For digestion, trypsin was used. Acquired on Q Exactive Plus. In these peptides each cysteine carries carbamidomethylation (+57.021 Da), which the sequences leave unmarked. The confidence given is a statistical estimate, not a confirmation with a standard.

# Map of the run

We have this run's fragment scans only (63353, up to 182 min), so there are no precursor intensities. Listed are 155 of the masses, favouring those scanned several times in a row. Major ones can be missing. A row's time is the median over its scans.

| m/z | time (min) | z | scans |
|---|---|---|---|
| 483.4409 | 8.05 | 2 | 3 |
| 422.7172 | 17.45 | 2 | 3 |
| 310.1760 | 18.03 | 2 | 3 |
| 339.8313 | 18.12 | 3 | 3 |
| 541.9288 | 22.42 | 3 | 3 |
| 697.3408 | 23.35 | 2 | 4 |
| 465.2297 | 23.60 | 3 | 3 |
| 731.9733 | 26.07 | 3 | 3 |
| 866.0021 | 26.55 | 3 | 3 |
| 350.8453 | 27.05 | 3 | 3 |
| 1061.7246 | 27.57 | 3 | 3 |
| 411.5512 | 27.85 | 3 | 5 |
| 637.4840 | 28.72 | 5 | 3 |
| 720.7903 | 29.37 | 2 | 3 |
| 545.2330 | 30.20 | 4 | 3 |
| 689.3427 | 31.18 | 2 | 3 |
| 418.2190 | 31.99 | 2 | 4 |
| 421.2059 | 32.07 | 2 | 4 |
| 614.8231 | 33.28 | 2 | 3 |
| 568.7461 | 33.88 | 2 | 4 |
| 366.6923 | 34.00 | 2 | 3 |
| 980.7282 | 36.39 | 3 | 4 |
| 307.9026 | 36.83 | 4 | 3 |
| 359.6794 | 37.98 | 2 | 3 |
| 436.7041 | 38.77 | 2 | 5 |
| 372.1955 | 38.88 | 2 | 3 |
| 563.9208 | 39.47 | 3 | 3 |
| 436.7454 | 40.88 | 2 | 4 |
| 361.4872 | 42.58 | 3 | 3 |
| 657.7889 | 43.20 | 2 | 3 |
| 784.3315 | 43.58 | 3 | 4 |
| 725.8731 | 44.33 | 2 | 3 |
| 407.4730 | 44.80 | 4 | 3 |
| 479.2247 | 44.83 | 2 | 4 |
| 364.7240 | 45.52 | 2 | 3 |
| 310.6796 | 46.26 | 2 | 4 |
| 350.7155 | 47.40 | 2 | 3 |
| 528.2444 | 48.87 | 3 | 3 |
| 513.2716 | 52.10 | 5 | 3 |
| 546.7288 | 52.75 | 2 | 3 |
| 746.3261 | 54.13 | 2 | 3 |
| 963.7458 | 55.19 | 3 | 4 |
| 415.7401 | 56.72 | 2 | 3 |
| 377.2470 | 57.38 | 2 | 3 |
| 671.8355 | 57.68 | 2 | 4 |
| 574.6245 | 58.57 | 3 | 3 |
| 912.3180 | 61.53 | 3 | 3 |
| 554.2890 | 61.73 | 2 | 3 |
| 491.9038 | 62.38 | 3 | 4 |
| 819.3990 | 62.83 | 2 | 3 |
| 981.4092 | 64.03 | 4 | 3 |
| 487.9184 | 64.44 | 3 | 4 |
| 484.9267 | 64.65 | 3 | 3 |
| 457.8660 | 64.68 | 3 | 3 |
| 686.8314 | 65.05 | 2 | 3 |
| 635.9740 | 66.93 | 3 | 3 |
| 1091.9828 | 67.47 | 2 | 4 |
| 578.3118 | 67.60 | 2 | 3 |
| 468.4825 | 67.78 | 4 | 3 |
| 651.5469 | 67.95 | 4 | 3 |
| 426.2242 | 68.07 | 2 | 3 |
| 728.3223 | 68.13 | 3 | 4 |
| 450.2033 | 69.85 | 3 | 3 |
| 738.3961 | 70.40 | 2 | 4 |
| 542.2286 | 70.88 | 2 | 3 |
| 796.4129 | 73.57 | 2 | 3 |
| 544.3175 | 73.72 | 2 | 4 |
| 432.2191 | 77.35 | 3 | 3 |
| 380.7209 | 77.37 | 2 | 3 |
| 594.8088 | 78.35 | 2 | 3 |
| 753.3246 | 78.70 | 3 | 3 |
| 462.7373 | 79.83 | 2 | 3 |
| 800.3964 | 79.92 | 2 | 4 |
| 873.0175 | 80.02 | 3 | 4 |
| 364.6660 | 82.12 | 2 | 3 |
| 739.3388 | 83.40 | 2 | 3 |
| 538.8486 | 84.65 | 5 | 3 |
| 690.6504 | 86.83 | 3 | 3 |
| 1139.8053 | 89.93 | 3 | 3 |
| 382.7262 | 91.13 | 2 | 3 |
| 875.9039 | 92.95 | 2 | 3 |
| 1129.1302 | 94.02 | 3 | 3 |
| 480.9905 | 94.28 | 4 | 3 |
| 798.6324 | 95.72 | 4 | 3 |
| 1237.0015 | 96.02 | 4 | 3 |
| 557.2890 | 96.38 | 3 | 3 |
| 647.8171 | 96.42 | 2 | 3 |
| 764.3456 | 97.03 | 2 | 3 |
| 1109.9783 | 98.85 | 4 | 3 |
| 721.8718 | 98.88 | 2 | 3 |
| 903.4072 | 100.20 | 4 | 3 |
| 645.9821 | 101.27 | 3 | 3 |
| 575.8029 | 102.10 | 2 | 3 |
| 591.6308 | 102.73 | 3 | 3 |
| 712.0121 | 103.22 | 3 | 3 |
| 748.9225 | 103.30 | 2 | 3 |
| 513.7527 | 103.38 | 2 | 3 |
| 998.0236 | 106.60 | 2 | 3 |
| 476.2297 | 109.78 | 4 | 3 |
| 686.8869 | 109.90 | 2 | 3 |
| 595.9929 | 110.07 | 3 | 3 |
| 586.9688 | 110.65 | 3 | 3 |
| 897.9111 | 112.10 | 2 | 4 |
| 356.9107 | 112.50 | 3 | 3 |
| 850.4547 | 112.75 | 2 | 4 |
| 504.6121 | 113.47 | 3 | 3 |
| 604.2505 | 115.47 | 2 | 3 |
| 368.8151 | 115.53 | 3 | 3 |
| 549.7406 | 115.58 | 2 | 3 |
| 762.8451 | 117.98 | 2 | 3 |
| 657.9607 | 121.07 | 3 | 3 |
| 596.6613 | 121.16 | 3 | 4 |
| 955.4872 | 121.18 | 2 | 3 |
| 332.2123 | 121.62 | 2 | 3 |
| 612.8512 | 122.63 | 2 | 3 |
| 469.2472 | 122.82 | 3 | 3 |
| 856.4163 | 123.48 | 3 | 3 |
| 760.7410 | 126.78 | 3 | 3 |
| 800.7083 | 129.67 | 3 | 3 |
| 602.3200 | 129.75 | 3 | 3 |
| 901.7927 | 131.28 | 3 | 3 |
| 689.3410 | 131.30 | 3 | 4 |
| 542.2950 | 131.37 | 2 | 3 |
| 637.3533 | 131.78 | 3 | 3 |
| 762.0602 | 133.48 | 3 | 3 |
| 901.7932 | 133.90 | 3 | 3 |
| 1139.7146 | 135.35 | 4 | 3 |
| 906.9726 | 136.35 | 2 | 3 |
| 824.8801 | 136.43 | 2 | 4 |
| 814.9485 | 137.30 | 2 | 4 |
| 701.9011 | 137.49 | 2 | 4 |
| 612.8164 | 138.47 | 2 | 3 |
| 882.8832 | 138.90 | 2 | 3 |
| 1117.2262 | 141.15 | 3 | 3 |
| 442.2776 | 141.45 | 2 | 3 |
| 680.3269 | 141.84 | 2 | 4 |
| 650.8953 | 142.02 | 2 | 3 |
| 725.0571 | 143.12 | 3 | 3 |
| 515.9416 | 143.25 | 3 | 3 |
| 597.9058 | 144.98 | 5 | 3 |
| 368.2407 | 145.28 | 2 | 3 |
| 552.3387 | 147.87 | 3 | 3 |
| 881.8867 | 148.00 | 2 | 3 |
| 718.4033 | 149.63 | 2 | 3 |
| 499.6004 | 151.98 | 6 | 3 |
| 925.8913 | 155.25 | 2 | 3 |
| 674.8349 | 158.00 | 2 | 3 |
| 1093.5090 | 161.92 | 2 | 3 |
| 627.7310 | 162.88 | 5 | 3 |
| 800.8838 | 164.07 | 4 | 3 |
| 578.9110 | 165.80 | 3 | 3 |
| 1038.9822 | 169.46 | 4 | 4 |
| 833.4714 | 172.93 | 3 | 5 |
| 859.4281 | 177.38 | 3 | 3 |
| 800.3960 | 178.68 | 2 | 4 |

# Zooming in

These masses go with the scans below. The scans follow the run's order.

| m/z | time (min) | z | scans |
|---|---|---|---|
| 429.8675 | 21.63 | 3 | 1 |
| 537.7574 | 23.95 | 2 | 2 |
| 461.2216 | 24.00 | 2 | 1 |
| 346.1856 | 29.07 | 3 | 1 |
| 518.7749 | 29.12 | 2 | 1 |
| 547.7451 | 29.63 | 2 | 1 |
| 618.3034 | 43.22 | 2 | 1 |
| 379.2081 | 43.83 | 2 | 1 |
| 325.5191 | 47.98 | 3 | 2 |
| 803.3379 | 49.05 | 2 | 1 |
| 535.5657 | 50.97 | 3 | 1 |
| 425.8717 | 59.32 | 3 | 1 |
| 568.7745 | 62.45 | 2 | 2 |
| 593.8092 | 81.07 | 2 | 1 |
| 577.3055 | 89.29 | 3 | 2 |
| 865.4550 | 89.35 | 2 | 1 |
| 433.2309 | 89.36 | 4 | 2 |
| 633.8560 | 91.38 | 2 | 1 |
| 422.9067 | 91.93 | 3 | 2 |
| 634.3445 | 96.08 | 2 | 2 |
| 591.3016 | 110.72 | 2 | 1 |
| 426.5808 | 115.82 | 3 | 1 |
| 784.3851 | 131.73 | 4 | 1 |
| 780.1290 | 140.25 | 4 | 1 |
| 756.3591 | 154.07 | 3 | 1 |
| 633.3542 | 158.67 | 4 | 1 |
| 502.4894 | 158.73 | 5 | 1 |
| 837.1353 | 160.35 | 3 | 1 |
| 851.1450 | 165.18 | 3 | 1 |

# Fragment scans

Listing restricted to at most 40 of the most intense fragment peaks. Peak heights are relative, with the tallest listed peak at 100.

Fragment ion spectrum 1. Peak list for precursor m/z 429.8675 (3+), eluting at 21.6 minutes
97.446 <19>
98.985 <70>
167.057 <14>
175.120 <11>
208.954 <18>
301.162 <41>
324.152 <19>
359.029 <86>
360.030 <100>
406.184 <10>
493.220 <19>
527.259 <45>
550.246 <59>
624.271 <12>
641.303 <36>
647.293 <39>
What each peak is: 175.12 y1; 301.16 b3; 324.15 y6++; 406.18 y3; 493.22 y4; 527.26 b5; 550.25 y5; 624.27 b6-NH3; 641.30 b6; 647.29 y6
Possible sequences:
1. RSGPENPGSACR | high, 99%

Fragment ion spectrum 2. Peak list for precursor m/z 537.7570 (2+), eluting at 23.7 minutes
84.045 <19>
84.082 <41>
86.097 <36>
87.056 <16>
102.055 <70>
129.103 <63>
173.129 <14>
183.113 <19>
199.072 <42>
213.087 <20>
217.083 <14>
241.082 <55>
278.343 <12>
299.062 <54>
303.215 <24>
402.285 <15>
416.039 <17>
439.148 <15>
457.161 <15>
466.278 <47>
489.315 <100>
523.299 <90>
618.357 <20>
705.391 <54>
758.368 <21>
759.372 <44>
What each peak is: 84.05 a1; 84.08 imm K-NH3; 102.06 imm E; 129.10 y1-H2O; 213.09 a2; 241.08 b2; 303.22 y2; 402.29 y3; 439.15 b4-H2O; 457.16 b4; 489.32 y4; 618.36 y5; 705.39 y6
Possible sequences:
1. [Gln->pyro-Glu]-QEESESVRK | high, 99%

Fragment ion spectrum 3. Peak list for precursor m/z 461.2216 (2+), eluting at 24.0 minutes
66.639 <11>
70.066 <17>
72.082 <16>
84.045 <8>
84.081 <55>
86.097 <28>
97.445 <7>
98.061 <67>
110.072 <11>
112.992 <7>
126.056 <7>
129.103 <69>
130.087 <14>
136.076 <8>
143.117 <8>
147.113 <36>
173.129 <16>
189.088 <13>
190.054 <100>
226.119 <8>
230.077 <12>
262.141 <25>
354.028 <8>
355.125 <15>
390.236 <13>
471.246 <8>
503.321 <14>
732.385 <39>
What each peak is: 84.08 imm K-NH3; 86.10 imm L/I; 129.10 y1-H2O; 130.09 y1-NH3; 147.11 y1; 190.05 b1; 230.08 internal DN; 262.14 y2; 355.13 b3-CH4SO; 390.24 y3; 503.32 y4; 732.39 y6
Possible sequences:
1. [Acetyl]-M[Oxidation]DNIKDK | high, 99%

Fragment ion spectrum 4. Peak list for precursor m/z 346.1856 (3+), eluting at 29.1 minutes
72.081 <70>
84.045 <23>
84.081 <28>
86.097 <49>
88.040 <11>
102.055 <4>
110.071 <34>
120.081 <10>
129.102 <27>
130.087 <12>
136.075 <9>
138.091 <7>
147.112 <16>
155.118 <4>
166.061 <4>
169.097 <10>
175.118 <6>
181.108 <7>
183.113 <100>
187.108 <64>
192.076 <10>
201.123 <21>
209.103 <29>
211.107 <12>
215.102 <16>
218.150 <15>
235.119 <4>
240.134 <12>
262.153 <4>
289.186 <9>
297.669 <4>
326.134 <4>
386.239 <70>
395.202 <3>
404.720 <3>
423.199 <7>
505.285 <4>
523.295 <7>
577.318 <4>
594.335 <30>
What each peak is: 72.08 imm V; 84.05 imm E-H2O; 84.08 imm K-NH3; 88.04 imm D; 102.06 a1; 110.07 imm H; 129.10 y1-H2O; 130.09 y1-NH3; 147.11 y1; 169.10 internal PA; 181.11 internal AH-CO; 187.11 internal VD-CO; 201.12 a2; 209.10 internal AH; 211.11 b2-H2O; 215.10 internal VD; 218.15 y2; 235.12 internal HP; 240.13 internal PAA; 262.15 y5++; 289.19 y3; 297.67 y6++; 326.13 b3-H2O; 386.24 y4; 404.72 y8++; 423.20 internal DVAH; 523.30 y5; 594.34 y6
Possible sequences:
1. EVDVAHPAAK | high, 99%

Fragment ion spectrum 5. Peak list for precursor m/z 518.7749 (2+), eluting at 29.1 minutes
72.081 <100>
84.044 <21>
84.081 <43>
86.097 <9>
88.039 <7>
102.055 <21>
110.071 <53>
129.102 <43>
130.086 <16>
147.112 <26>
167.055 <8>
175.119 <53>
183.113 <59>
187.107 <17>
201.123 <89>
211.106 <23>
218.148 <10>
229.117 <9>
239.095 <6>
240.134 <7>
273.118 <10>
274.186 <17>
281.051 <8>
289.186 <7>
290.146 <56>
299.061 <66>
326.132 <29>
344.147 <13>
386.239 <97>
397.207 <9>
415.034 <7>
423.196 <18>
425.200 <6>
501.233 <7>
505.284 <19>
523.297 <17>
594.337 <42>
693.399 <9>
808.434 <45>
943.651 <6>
The same neutral mass as scan 4, in a different charge state and at about the same time. Recurring here: scan 4's y1, y2, y3, y4, y5 and y6.
What each peak is: 72.08 imm V; 84.04 imm E-H2O; 84.08 imm K-NH3; 88.04 imm D; 102.06 a1; 110.07 imm H; 129.10 y1-H2O; 130.09 y1-NH3; 147.11 y1; 201.12 a2; 211.11 b2-H2O; 218.15 y2; 229.12 b2; 240.13 internal PAA; 289.19 y3; 326.13 b3-H2O; 344.15 b3; 386.24 y4; 423.20 internal DVAH; 425.20 b4-H2O; 523.30 y5; 594.34 y6; 693.40 y7; 808.43 y8
Possible sequences:
1. EVDVAHPAAK | high, 99%

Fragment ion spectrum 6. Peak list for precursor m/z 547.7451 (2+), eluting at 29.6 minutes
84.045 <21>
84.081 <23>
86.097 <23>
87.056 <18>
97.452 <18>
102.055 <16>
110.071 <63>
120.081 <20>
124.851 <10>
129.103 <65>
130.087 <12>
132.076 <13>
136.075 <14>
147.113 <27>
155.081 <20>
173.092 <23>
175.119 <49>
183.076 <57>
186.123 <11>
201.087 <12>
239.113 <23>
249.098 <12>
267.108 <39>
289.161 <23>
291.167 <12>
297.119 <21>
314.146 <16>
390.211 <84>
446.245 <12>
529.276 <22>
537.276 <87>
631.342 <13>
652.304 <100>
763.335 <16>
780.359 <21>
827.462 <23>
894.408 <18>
What each peak is: 84.05 imm E-H2O; 87.06 imm N; 102.06 a1; 120.08 imm F; 173.09 a2; 175.12 y1; 183.08 b2-H2O; 201.09 b2; 289.16 y2; 297.12 b3-H2O; 314.15 internal ANQ; 390.21 y3; 537.28 y4; 652.30 y5; 763.34 y6-NH3; 780.36 y6; 894.41 y7
Possible sequences:
1. EANQDFTNR | high, 99%

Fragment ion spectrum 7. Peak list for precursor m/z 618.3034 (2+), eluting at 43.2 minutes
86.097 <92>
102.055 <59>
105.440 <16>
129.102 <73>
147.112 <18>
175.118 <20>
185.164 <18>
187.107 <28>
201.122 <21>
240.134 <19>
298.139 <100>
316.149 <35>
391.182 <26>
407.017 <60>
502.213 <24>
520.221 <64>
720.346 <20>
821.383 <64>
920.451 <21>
What each peak is: 102.06 imm E; 187.11 b2; 201.12 internal VT; 298.14 b3-H2O; 316.15 b3; 391.18 y3; 502.21 y4-H2O; 520.22 y4; 821.38 y7; 920.45 y8
Possible sequences:
1. VSEVTTVEKDE | high, 99%

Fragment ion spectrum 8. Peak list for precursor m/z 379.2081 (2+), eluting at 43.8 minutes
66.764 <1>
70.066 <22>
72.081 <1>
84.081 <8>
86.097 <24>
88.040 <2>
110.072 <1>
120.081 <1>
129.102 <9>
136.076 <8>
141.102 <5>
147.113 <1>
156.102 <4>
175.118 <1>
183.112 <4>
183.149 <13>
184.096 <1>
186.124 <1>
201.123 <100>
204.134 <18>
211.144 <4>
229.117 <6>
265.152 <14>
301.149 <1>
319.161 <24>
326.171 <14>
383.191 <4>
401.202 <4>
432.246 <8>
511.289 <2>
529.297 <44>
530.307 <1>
What each peak is: 70.07 imm P; 84.08 imm K-NH3; 86.10 imm L/I; 88.04 a1; 129.10 y1-H2O; 147.11 y1; 183.15 internal IP-CO; 186.12 y2-H2O; 201.12 a2; 204.13 y2; 211.14 internal IP; 229.12 b2; 265.15 y5++; 301.15 y3-H2O; 319.16 y3; 326.17 b3; 383.19 internal PIDG; 432.25 y4; 511.29 y5-H2O; 529.30 y5
Possible sequences:
1. DIPIDGK | high, 99%

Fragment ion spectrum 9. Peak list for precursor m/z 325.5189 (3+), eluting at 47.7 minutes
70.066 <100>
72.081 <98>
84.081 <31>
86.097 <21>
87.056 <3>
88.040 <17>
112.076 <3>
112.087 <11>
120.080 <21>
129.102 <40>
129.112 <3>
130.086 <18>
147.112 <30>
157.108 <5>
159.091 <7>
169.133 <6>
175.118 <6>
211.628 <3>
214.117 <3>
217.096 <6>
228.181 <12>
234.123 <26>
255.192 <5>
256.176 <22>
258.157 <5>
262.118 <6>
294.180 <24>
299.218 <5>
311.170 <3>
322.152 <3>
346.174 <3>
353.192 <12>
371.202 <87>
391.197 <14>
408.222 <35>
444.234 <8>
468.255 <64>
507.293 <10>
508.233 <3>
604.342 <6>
What each peak is: 70.07 imm P; 72.08 imm V; 84.08 imm K-NH3; 87.06 imm N; 88.04 imm D; 112.09 imm R-NH3; 120.08 b2-NH3++; 129.10 y1-H2O; 129.11 a1; 130.09 y1-NH3; 147.11 y1; 214.12 internal VN; 228.18 a2; 234.12 internal NF-CO; 256.18 b2; 262.12 internal NF; 294.18 y2; 311.17 internal PVN; 353.19 b3-H2O; 371.20 b3; 391.20 y3-NH3; 408.22 y3; 468.26 b4; 507.29 y4; 604.34 y5
Possible sequences:
1. RVDPVNFK | high, 99%

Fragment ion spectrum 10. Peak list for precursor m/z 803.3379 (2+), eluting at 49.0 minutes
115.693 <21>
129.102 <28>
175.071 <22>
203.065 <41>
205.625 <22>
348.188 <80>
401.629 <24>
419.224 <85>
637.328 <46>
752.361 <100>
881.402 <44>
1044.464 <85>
What each peak is: 129.10 y1-H2O; 175.07 a2; 203.07 b2; 348.19 y3; 419.22 y4; 637.33 y6; 752.36 y7; 881.40 y8; 1044.46 y9
Possible sequences:
1. SDSSGQYEN[Deamidated]FAASNK | high, 98%

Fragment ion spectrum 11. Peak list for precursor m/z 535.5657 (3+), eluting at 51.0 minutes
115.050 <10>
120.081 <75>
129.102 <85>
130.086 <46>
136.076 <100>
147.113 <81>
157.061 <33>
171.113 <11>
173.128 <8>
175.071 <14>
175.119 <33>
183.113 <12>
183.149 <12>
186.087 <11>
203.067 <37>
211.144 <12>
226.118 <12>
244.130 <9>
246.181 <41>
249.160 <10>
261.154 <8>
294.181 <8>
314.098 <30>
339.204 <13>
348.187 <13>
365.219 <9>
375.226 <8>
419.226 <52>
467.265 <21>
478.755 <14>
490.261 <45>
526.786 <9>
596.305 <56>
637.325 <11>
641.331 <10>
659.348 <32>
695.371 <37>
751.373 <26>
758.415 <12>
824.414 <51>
Relative to scan 10, the neutral mass is about 0.99 Da lighter. Recurring here: that scan's b2, y3, y4 and y6. Moved by the same mass: that scan's y7 to 751.37.
What each peak is: 120.08 imm F; 129.10 y1-H2O; 130.09 y1-NH3; 136.08 imm Y; 147.11 y1; 175.07 a2; 186.09 internal GQ; 203.07 b2; 244.13 y2-NH3; 261.15 y2; 348.19 y3; 419.23 y4; 490.26 y5; 637.33 y6; 751.37 y7
Possible sequences:
1. SDSSGQYENFAASNK | high, 99%

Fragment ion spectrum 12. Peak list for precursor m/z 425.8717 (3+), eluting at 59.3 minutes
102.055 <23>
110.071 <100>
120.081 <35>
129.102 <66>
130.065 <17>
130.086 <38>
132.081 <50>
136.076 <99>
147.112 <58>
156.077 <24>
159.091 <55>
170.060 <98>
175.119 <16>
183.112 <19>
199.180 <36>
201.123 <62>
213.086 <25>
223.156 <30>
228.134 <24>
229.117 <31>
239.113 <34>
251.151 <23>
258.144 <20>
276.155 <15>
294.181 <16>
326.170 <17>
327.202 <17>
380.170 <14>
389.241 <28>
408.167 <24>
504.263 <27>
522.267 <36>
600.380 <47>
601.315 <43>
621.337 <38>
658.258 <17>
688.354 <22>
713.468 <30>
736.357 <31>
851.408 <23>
What each peak is: 102.06 imm E; 110.07 imm H; 129.10 y1-H2O; 130.09 y1-NH3; 136.08 imm Y; 147.11 y1; 159.09 imm W; 258.14 y2-H2O; 276.16 y2; 326.17 internal PDL; 389.24 y3; 504.26 y4; 601.32 y5; 688.35 y6; 851.41 y7
Possible sequences:
1. WTHYSPDLEK | high, 99%

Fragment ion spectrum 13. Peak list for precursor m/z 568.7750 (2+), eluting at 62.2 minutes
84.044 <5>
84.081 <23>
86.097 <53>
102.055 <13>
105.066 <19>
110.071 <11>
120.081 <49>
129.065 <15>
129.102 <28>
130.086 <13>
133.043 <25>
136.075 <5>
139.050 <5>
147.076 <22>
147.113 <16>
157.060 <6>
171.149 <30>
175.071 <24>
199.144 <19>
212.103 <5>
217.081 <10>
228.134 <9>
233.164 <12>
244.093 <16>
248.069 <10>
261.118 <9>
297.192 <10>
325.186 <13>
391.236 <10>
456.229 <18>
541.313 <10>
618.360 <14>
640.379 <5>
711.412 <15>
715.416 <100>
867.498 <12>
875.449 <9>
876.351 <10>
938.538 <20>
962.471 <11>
What each peak is: 84.08 imm K-NH3; 86.10 imm L/I; 129.10 y1-H2O; 130.09 y1-NH3; 133.04 imm C(cam); 147.08 a2; 147.11 y1; 157.06 b2-H2O; 175.07 b2; 212.10 internal PGG; 228.13 internal GGI; 244.09 b3-H2O; 248.07 internal SC; 325.19 internal PGGI; 391.24 y3; 456.23 internal PGGIM; 618.36 y6; 715.42 y7; 875.45 y8; 962.47 y9
Possible sequences:
1. SSSCPGGIMLK | high, 99%

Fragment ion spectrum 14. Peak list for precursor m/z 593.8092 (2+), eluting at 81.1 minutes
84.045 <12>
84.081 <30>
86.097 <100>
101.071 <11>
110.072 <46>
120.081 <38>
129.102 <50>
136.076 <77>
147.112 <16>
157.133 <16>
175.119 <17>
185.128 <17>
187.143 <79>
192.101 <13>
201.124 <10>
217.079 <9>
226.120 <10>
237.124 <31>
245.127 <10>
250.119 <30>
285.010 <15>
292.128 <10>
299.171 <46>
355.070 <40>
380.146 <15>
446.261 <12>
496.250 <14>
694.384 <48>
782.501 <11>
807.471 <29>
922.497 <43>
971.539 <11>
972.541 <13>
What each peak is: 86.10 imm L/I; 136.08 imm Y; 175.12 y1; 237.12 a2; 380.15 b3; 496.25 y4; 694.38 y6; 807.47 y7; 922.50 y8
Possible sequences:
1. YTDLVVASYR | high, 99%

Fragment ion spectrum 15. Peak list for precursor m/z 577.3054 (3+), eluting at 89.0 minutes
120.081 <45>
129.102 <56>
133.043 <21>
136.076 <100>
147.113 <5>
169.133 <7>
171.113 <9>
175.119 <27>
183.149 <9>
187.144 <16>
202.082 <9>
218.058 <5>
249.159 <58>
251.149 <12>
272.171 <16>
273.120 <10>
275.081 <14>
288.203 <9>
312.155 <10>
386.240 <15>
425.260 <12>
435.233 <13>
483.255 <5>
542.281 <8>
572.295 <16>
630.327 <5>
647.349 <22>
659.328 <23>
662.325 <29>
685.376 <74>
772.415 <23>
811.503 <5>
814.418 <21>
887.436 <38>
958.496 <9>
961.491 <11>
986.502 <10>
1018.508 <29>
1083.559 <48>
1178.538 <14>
What each peak is: 120.08 imm F; 136.08 imm Y; 171.11 internal VA; 175.12 y1; 202.08 internal SN; 272.17 y2; 273.12 internal ASN; 312.16 internal PVD; 386.24 b4; 435.23 y3; 483.26 b5-NH3; 542.28 y9++; 572.30 y4; 630.33 b6-NH3; 647.35 b6; 659.33 y5; 772.42 y6; 887.44 y7; 958.50 b9; 986.50 y8; 1083.56 y9
Possible sequences:
1. KVASNFPVDLSHYPR | high, 99%

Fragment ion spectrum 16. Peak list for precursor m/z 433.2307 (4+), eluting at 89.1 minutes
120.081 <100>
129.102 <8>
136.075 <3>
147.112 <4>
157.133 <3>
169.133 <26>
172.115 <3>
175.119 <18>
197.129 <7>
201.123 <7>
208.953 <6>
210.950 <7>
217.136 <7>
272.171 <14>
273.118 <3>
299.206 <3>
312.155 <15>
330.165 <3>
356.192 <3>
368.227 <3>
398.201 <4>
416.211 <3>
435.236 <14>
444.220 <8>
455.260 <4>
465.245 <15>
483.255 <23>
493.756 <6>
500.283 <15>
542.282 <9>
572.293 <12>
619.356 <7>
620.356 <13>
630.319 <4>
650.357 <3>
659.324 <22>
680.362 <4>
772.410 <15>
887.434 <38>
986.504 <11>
The same neutral mass as scan 15, in a different charge state and at about the same time. Recurring here: scan 15's y2, y3, y4, y5, y6, y7, y8 and y9++.
What each peak is: 120.08 imm F; 136.08 imm Y; 169.13 internal PV-CO; 175.12 y1; 197.13 internal PV; 201.12 internal LS; 272.17 y2; 273.12 internal ASN; 299.21 b3; 312.16 internal PVD; 330.17 y5++; 368.23 b4-H2O; 435.24 y3; 444.22 y7++; 483.26 b5-NH3; 493.76 y8++; 500.28 b5; 542.28 y9++; 572.29 y4; 630.32 b6-NH3; 659.32 y5; 772.41 y6; 887.43 y7; 986.50 y8
Possible sequences:
1. KVASNFPVDLSHYPR | high, 99%

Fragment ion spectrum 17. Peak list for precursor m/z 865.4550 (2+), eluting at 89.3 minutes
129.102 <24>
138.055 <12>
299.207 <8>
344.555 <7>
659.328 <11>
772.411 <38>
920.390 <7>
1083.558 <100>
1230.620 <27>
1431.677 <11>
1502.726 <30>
Same neutral mass as scan 15, at another charge and at about the same time. The peaks in common include that scan's y5, y6 and y9.
What each peak is: 299.21 b3; 659.33 y5; 772.41 y6; 1083.56 y9; 1230.62 y10; 1431.68 y12; 1502.73 y13
Possible sequences:
1. KVASNFPVDLSHYPR | fairly high, 90%

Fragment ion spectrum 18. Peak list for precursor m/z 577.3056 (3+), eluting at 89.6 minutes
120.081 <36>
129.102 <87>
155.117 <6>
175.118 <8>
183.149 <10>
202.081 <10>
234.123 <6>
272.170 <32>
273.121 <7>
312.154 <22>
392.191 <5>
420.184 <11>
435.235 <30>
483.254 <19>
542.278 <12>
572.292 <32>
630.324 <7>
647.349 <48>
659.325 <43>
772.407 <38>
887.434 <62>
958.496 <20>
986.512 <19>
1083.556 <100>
Same neutral mass as scan 17, at another charge and at about the same time. Recurring here: that scan's y5, y6 and y9.
What each peak is: 120.08 imm F; 175.12 y1; 202.08 internal SN; 272.17 y2; 273.12 internal ASN; 312.15 internal PVD; 420.18 internal ASNF; 435.24 y3; 483.25 b5-NH3; 542.28 y9++; 572.29 y4; 630.32 b6-NH3; 647.35 b6; 659.33 y5; 772.41 y6; 887.43 y7; 958.50 b9; 986.51 y8; 1083.56 y9
Possible sequences:
1. KVASNFPVDLSHYPR | high, 99%

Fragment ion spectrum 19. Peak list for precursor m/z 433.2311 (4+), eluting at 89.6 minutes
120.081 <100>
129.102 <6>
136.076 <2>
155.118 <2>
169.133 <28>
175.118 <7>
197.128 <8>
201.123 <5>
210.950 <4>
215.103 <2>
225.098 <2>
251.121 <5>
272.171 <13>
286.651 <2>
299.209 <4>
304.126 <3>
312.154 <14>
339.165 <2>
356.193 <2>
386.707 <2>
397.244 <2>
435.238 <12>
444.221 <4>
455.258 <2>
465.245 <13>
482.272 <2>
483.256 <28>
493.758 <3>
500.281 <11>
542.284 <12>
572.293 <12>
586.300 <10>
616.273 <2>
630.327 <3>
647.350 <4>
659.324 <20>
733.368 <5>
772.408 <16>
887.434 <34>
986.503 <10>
The same neutral mass as scan 17, in a different charge state and at about the same time. The peaks in common include that scan's b3, y5 and y6.
What each peak is: 120.08 imm F; 136.08 imm Y; 169.13 internal PV-CO; 175.12 y1; 197.13 internal PV; 201.12 internal LS; 215.10 internal VD; 225.10 internal SH; 272.17 y2; 286.65 y4++; 299.21 b3; 312.15 internal PVD; 386.71 y6++; 435.24 y3; 444.22 y7++; 482.27 b5-H2O; 483.26 b5-NH3; 493.76 y8++; 500.28 b5; 542.28 y9++; 572.29 y4; 630.33 b6-NH3; 647.35 b6; 659.32 y5; 772.41 y6; 887.43 y7; 986.50 y8
Possible sequences:
1. KVASNFPVDLSHYPR | high, 99%

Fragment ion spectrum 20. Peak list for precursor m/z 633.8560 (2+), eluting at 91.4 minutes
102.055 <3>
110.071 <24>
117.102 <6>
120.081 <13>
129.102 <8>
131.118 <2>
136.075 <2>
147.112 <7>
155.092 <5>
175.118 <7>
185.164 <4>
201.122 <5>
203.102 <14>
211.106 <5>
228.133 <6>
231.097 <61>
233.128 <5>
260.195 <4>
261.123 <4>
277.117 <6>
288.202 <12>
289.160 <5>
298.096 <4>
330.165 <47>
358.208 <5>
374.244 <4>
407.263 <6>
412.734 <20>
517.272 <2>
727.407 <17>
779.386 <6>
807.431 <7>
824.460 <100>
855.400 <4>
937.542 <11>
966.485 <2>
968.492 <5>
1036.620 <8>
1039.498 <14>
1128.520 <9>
What each peak is: 102.06 imm E; 175.12 y1; 203.10 a2; 231.10 b2; 289.16 y2; 330.17 b3; 407.26 internal VIPP; 412.73 y7++; 517.27 y4; 727.41 y6; 807.43 y7-NH3; 824.46 y7; 937.54 y8; 1036.62 y9
Possible sequences:
1. TEVIPPLVENR | high, 99%

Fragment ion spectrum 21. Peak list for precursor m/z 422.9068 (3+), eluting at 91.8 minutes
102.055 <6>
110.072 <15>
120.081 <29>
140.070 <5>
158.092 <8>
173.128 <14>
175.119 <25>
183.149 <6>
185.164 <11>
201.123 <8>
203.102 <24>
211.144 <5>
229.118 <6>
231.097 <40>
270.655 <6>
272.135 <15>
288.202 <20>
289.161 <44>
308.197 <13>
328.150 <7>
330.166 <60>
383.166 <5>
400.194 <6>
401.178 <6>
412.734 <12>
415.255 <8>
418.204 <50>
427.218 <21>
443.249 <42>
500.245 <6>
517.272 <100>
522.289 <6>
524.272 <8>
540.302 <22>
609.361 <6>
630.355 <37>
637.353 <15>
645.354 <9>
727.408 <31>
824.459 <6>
The same neutral mass as scan 20, at another charge and at about the same time. The peaks in common include scan 20's b2, b3, y1, y2, y4, y6, y7 and y7++.
What each peak is: 102.06 imm E; 158.09 y1-NH3; 175.12 y1; 183.15 internal IP-CO; 201.12 internal EV-CO; 203.10 a2; 211.14 internal IP; 229.12 internal EV; 231.10 b2; 272.14 y2-NH3; 289.16 y2; 308.20 internal IPP; 330.17 b3; 400.19 y3-H2O; 401.18 y3-NH3; 412.73 y7++; 415.26 a4; 418.20 y3; 443.25 b4; 500.25 y4-NH3; 517.27 y4; 522.29 b5-H2O; 540.30 b5; 609.36 a6; 630.36 y5; 637.35 b6; 727.41 y6; 824.46 y7
Possible sequences:
1. TEVIPPLVENR | high, 99%

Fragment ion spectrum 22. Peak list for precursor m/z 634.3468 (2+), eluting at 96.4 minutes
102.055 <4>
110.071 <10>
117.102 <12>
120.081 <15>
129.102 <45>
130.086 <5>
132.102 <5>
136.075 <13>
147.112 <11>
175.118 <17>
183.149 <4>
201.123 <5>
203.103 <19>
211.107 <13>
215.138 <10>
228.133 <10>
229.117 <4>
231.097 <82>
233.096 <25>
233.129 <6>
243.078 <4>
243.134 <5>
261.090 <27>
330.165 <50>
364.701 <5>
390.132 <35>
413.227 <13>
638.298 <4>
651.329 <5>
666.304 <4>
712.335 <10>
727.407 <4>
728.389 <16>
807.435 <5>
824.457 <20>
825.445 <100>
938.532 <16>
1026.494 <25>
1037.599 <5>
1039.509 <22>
Relative to scan 21, this peptide measures about 0.98 Da heavier. Recurring here: that scan's b2, b3 and y1. Shifted by that mass, divided by the ion's charge: that scan's y6 to 728.39, y7 to 825.45, y7++ to 413.23.
What each peak is: 102.06 imm E; 175.12 y1; 201.12 internal EV-CO; 203.10 a2; 211.11 internal EV-H2O; 229.12 internal EV; 231.10 b2; 330.17 b3; 364.70 y6++; 413.23 y7++; 651.33 internal PPLVEN[Deamidated]; 728.39 y6; 807.44 y7-H2O; 825.45 y7; 938.53 y8; 1037.60 y9
Possible sequences:
1. TEVIPPLVEN[Deamidated]R | fairly high, 95%

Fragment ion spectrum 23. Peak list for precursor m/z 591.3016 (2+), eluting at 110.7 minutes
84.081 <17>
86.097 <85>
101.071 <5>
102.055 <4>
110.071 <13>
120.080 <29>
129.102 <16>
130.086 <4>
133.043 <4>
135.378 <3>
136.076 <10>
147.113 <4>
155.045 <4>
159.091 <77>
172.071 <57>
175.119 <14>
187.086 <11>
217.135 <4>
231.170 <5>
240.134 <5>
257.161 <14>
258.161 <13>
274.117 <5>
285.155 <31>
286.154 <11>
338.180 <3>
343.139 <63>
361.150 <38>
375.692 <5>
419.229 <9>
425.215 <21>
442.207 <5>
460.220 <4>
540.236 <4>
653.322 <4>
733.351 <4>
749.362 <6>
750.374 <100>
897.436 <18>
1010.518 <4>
What each peak is: 86.10 imm L/I; 120.08 imm F; 136.08 imm Y; 155.05 b2-NH3; 172.07 b2; 175.12 y1; 257.16 a3; 285.16 b3; 338.18 y2; 375.69 y6++; 425.22 y3; 540.24 y4; 653.32 y5; 733.35 y6-NH3; 750.37 y6; 897.44 y7; 1010.52 y8
Possible sequences:
1. GNLFPLDSYR | high, 99%

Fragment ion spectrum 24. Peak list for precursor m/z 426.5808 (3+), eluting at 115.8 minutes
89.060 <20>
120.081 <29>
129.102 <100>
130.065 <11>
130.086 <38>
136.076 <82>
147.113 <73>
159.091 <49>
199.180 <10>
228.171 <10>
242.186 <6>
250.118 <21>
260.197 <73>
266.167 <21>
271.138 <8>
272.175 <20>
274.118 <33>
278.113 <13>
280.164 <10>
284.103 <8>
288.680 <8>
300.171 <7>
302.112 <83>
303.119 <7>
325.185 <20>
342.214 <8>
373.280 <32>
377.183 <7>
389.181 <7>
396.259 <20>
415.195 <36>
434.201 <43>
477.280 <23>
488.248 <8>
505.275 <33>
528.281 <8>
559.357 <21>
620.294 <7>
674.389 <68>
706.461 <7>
What each peak is: 129.10 y1-H2O; 130.09 y1-NH3; 136.08 imm Y; 147.11 y1; 159.09 imm W; 228.17 b2; 242.19 y2-H2O; 250.12 internal NY-CO; 260.20 y2; 272.18 internal WI-CO; 274.12 internal DW-CO; 278.11 internal NY; 300.17 internal WI; 302.11 internal DW; 325.19 b3-NH3; 342.21 b3; 373.28 y3; 377.18 internal NYV; 415.20 internal DWI; 477.28 a4; 488.25 b4-NH3; 505.28 b4; 528.28 internal DWIL; 559.36 y4; 674.39 y5
Possible sequences:
1. VKNYVDWILK | high, 99%

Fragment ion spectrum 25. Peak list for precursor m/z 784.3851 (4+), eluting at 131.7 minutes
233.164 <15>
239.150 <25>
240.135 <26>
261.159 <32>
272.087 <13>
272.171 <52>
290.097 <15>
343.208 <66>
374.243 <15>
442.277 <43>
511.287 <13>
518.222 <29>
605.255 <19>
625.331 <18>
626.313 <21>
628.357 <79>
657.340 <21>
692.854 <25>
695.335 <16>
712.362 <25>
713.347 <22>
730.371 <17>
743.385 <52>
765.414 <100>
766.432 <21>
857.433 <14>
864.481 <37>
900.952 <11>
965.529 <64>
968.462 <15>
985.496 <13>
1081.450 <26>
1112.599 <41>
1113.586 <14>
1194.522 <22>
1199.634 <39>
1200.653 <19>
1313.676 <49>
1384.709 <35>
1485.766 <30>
What each peak is: 239.15 b2-H2O; 240.14 b2-NH3; 272.09 internal DSS-H2O; 272.17 y2; 290.10 internal DSS; 343.21 y3; 442.28 y4; 511.29 b5-NH3; 518.22 internal PTGFD; 605.26 internal PTGFDS; 625.33 b6-H2O; 626.31 b6-NH3; 628.36 y5; 657.34 y11++; 692.85 y12++; 712.36 b7-H2O; 713.35 b7-NH3; 730.37 b7; 743.39 y13++; 765.41 y6; 857.43 y15++; 864.48 y7; 900.95 y16++; 965.53 y8; 968.46 b19++; 985.50 b10; 1112.60 y9; 1199.63 y10; 1313.68 y11; 1384.71 y12; 1485.77 y13
Possible sequences:
1. QKTGLDSPTGFDSSDITANSFTVHWVAPR | high, 99%

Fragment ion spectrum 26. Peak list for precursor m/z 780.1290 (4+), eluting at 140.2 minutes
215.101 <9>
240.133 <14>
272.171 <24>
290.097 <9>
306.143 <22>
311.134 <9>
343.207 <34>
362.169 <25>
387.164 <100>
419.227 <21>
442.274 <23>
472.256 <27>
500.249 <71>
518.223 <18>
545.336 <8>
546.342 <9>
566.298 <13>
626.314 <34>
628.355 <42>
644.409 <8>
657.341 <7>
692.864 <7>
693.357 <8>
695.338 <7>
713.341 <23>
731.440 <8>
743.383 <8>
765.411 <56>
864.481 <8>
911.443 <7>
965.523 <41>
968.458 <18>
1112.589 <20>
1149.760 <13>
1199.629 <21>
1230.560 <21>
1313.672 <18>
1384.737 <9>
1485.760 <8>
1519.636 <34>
Against scan 25, this peptide measures about 17.02 Da lighter. Shared peaks include scan 25's y8, y9, y10, y11, y11++, y12++, y13 and y13++. Shifted by that mass: that scan's b7 to 713.34, b10 to 968.46.
What each peak is: 240.13 b2; 272.17 y2; 290.10 internal DSS; 306.14 internal TGF; 343.21 y3; 442.27 y4; 518.22 internal PTGFD; 626.31 b6; 628.36 y5; 657.34 y11++; 692.86 y12++; 695.34 b7-H2O; 713.34 b7; 743.38 y13++; 765.41 y6; 864.48 y7; 911.44 b9; 965.52 y8; 968.46 b10; 1112.59 y9; 1199.63 y10; 1230.56 b12; 1313.67 y11; 1485.76 y13; 1519.64 b15
Possible sequences:
1. [Gln->pyro-Glu]-QKTGLDSPTGFDSSDITANSFTVHWVAPR | high, 99%

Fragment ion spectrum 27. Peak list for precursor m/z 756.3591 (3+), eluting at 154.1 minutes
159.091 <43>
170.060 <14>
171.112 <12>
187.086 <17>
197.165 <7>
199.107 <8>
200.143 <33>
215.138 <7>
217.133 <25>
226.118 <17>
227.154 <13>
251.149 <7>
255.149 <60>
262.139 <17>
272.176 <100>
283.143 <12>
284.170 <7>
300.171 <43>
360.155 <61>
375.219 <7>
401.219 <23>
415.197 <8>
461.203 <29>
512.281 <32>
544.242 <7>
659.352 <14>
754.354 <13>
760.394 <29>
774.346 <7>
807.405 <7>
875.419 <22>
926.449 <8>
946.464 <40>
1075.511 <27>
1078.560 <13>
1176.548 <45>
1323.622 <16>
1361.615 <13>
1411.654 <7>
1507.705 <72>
What each peak is: 159.09 imm W; 171.11 internal TP-CO; 199.11 internal TP; 215.14 internal LT; 251.15 internal HL; 262.14 y2; 272.18 a2; 300.17 b2; 360.16 internal PFD; 375.22 y3; 401.22 b3; 461.20 internal TPFD; 512.28 y4; 544.24 internal PFDPS; 659.35 y5; 754.35 y13++; 760.39 y6; 875.42 y7; 926.45 b8-H2O; 946.46 y8; 1075.51 y9; 1176.55 y10; 1323.62 y11; 1507.71 y13
Possible sequences:
1. WLTPFDPSFTEADTFHLDK | high, 99%

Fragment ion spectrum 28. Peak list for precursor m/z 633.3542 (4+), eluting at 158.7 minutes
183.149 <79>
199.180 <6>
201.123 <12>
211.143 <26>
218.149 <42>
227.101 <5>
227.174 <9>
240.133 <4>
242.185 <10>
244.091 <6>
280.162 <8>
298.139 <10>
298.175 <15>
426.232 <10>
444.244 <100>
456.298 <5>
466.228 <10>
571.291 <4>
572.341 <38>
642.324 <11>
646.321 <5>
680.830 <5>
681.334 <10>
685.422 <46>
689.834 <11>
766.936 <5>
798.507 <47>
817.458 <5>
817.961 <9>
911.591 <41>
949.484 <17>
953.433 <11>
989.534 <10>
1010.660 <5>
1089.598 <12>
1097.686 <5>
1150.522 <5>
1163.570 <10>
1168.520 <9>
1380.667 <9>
What each peak is: 183.15 internal PL-CO; 199.18 internal LL-CO; 201.12 y2-NH3; 211.14 internal PL; 218.15 y2; 227.10 internal PE; 227.17 internal LL; 240.13 b3; 242.19 internal LK; 280.16 internal PLS-H2O; 298.14 internal PEA; 298.18 internal PLS; 426.23 y4-H2O; 444.24 y4; 456.30 y8++; 571.29 internal PLSLC; 572.34 y5; 642.32 internal PLSLCA; 685.42 y6; 766.94 y14++; 798.51 y7; 817.46 y15++; 817.96 y15++ M+1; 911.59 y8; 989.53 y18++; 1010.66 y9; 1089.60 y20++; 1097.69 y10
Possible sequences:
1. AAPLSLCALTAVDQSVLLLKPEAK plus a sodium ion in place of a proton (+21.982 Da), site not determined | fairly high, 90%

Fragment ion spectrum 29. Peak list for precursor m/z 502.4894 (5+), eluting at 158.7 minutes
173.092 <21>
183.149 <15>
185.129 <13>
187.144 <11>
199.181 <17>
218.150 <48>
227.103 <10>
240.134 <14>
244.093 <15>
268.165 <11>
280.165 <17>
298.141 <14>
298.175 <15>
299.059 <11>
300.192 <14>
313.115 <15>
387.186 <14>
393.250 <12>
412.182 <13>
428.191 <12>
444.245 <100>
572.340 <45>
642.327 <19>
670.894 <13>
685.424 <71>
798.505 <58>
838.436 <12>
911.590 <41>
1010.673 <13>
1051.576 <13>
Against scan 28, this peptide measures about 21.98 Da lighter. The peaks in common include that scan's b3, y2, y4, y5, y6, y7 and y8.
What each peak is: 173.09 internal TA; 185.13 internal AL; 218.15 y2; 227.10 internal PE; 240.13 b3; 244.09 internal DQ; 280.17 internal PLS-H2O; 298.14 internal PEA; 298.18 internal PLS; 300.19 internal SVL; 387.19 internal TAVD; 444.25 y4; 572.34 y5; 642.33 internal PLSLCA; 670.89 y12++; 685.42 y6; 798.51 y7; 911.59 y8
Possible sequences:
1. AAPLSLCALTAVDQSVLLLKPEAK | fairly high, 90%

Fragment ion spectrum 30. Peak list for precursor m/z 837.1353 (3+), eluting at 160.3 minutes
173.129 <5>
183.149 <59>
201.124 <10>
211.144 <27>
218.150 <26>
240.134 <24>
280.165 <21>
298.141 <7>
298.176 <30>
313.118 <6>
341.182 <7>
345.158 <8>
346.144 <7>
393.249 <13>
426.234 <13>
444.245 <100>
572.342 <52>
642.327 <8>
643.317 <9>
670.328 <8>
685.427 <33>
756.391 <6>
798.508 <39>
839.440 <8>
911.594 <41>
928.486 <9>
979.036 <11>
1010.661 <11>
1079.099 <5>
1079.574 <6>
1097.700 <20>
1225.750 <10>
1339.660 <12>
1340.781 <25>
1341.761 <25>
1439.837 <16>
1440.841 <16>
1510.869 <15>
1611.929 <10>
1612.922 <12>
What each peak is: none made
Possible sequences: unknown

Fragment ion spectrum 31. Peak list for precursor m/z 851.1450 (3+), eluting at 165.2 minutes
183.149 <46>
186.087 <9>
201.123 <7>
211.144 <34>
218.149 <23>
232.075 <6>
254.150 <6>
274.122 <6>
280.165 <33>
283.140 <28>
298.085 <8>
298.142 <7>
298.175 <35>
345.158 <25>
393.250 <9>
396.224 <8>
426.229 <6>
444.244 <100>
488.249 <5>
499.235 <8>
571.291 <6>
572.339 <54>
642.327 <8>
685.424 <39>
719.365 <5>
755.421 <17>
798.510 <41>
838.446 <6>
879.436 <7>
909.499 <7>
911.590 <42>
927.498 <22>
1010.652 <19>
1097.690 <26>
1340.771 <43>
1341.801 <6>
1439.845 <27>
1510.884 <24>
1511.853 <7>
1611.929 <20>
Relative to scan 29, this peptide measures about 43.00 Da heavier. Recurring here: scan 29's y2, y4, y5, y6, y7 and y8. Shifted by that mass: scan 29's b3 to 283.14.
What each peak is: 183.15 internal PL-CO; 186.09 b2; 201.12 y2-NH3; 211.14 internal PL; 218.15 y2; 232.08 internal CA; 274.12 internal LC; 280.17 internal PLS-H2O; 283.14 b3; 298.14 internal PEA; 298.18 internal PLS; 345.16 internal LCA; 396.22 b4; 426.23 y4-H2O; 444.24 y4; 571.29 internal PLSLC; 572.34 y5; 642.33 internal PLSLCA; 685.42 y6; 798.51 y7; 911.59 y8; 1010.65 y9; 1097.69 y10; 1340.77 y12; 1439.85 y13; 1510.88 y14; 1611.93 y15
Possible sequences:
1. [Carbamyl]-AAPLSLCALTAVDQSVLLLKPEAK | fairly high, 85%
2. anything else | very low, 15%

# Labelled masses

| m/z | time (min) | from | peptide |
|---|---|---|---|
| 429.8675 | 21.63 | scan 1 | RSGPENPGSACR |
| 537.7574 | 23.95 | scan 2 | [Gln->pyro-Glu]-QEESESVRK |
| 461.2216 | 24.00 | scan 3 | [Acetyl]-M[Oxidation]DNIKDK |
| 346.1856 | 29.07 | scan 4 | EVDVAHPAAK |
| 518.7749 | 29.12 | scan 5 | EVDVAHPAAK |
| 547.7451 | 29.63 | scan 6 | EANQDFTNR |
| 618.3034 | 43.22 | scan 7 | VSEVTTVEKDE |
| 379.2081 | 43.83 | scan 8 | DIPIDGK |
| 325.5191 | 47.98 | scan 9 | RVDPVNFK |
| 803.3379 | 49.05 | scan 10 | SDSSGQYEN[Deamidated]FAASNK |
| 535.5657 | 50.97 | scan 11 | SDSSGQYENFAASNK |
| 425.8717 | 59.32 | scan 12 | WTHYSPDLEK |
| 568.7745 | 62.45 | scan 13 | SSSCPGGIMLK |
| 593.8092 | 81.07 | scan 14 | YTDLVVASYR |
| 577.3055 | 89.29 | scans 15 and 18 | KVASNFPVDLSHYPR |
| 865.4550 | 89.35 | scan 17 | KVASNFPVDLSHYPR |
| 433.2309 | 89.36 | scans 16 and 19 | KVASNFPVDLSHYPR |
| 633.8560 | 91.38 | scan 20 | TEVIPPLVENR |
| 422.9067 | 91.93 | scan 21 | TEVIPPLVENR |
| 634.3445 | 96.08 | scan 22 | TEVIPPLVEN[Deamidated]R |
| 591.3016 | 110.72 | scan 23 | GNLFPLDSYR |
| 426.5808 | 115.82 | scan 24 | VKNYVDWILK |
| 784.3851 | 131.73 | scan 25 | QKTGLDSPTGFDSSDITANSFTVHWVAPR |
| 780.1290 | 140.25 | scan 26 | [Gln->pyro-Glu]-QKTGLDSPTGFDSSDITANSFTVHWVAPR |
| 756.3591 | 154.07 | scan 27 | WLTPFDPSFTEADTFHLDK |
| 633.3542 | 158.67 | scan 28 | AAPLSLCALTAVDQSVLLLKPEAK + a sodium ion in place of a proton (+21.982 Da) (site open) |
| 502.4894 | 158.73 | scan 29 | AAPLSLCALTAVDQSVLLLKPEAK |
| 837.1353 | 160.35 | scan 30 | unlabelled |
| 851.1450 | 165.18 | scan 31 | [Carbamyl]-AAPLSLCALTAVDQSVLLLKPEAK |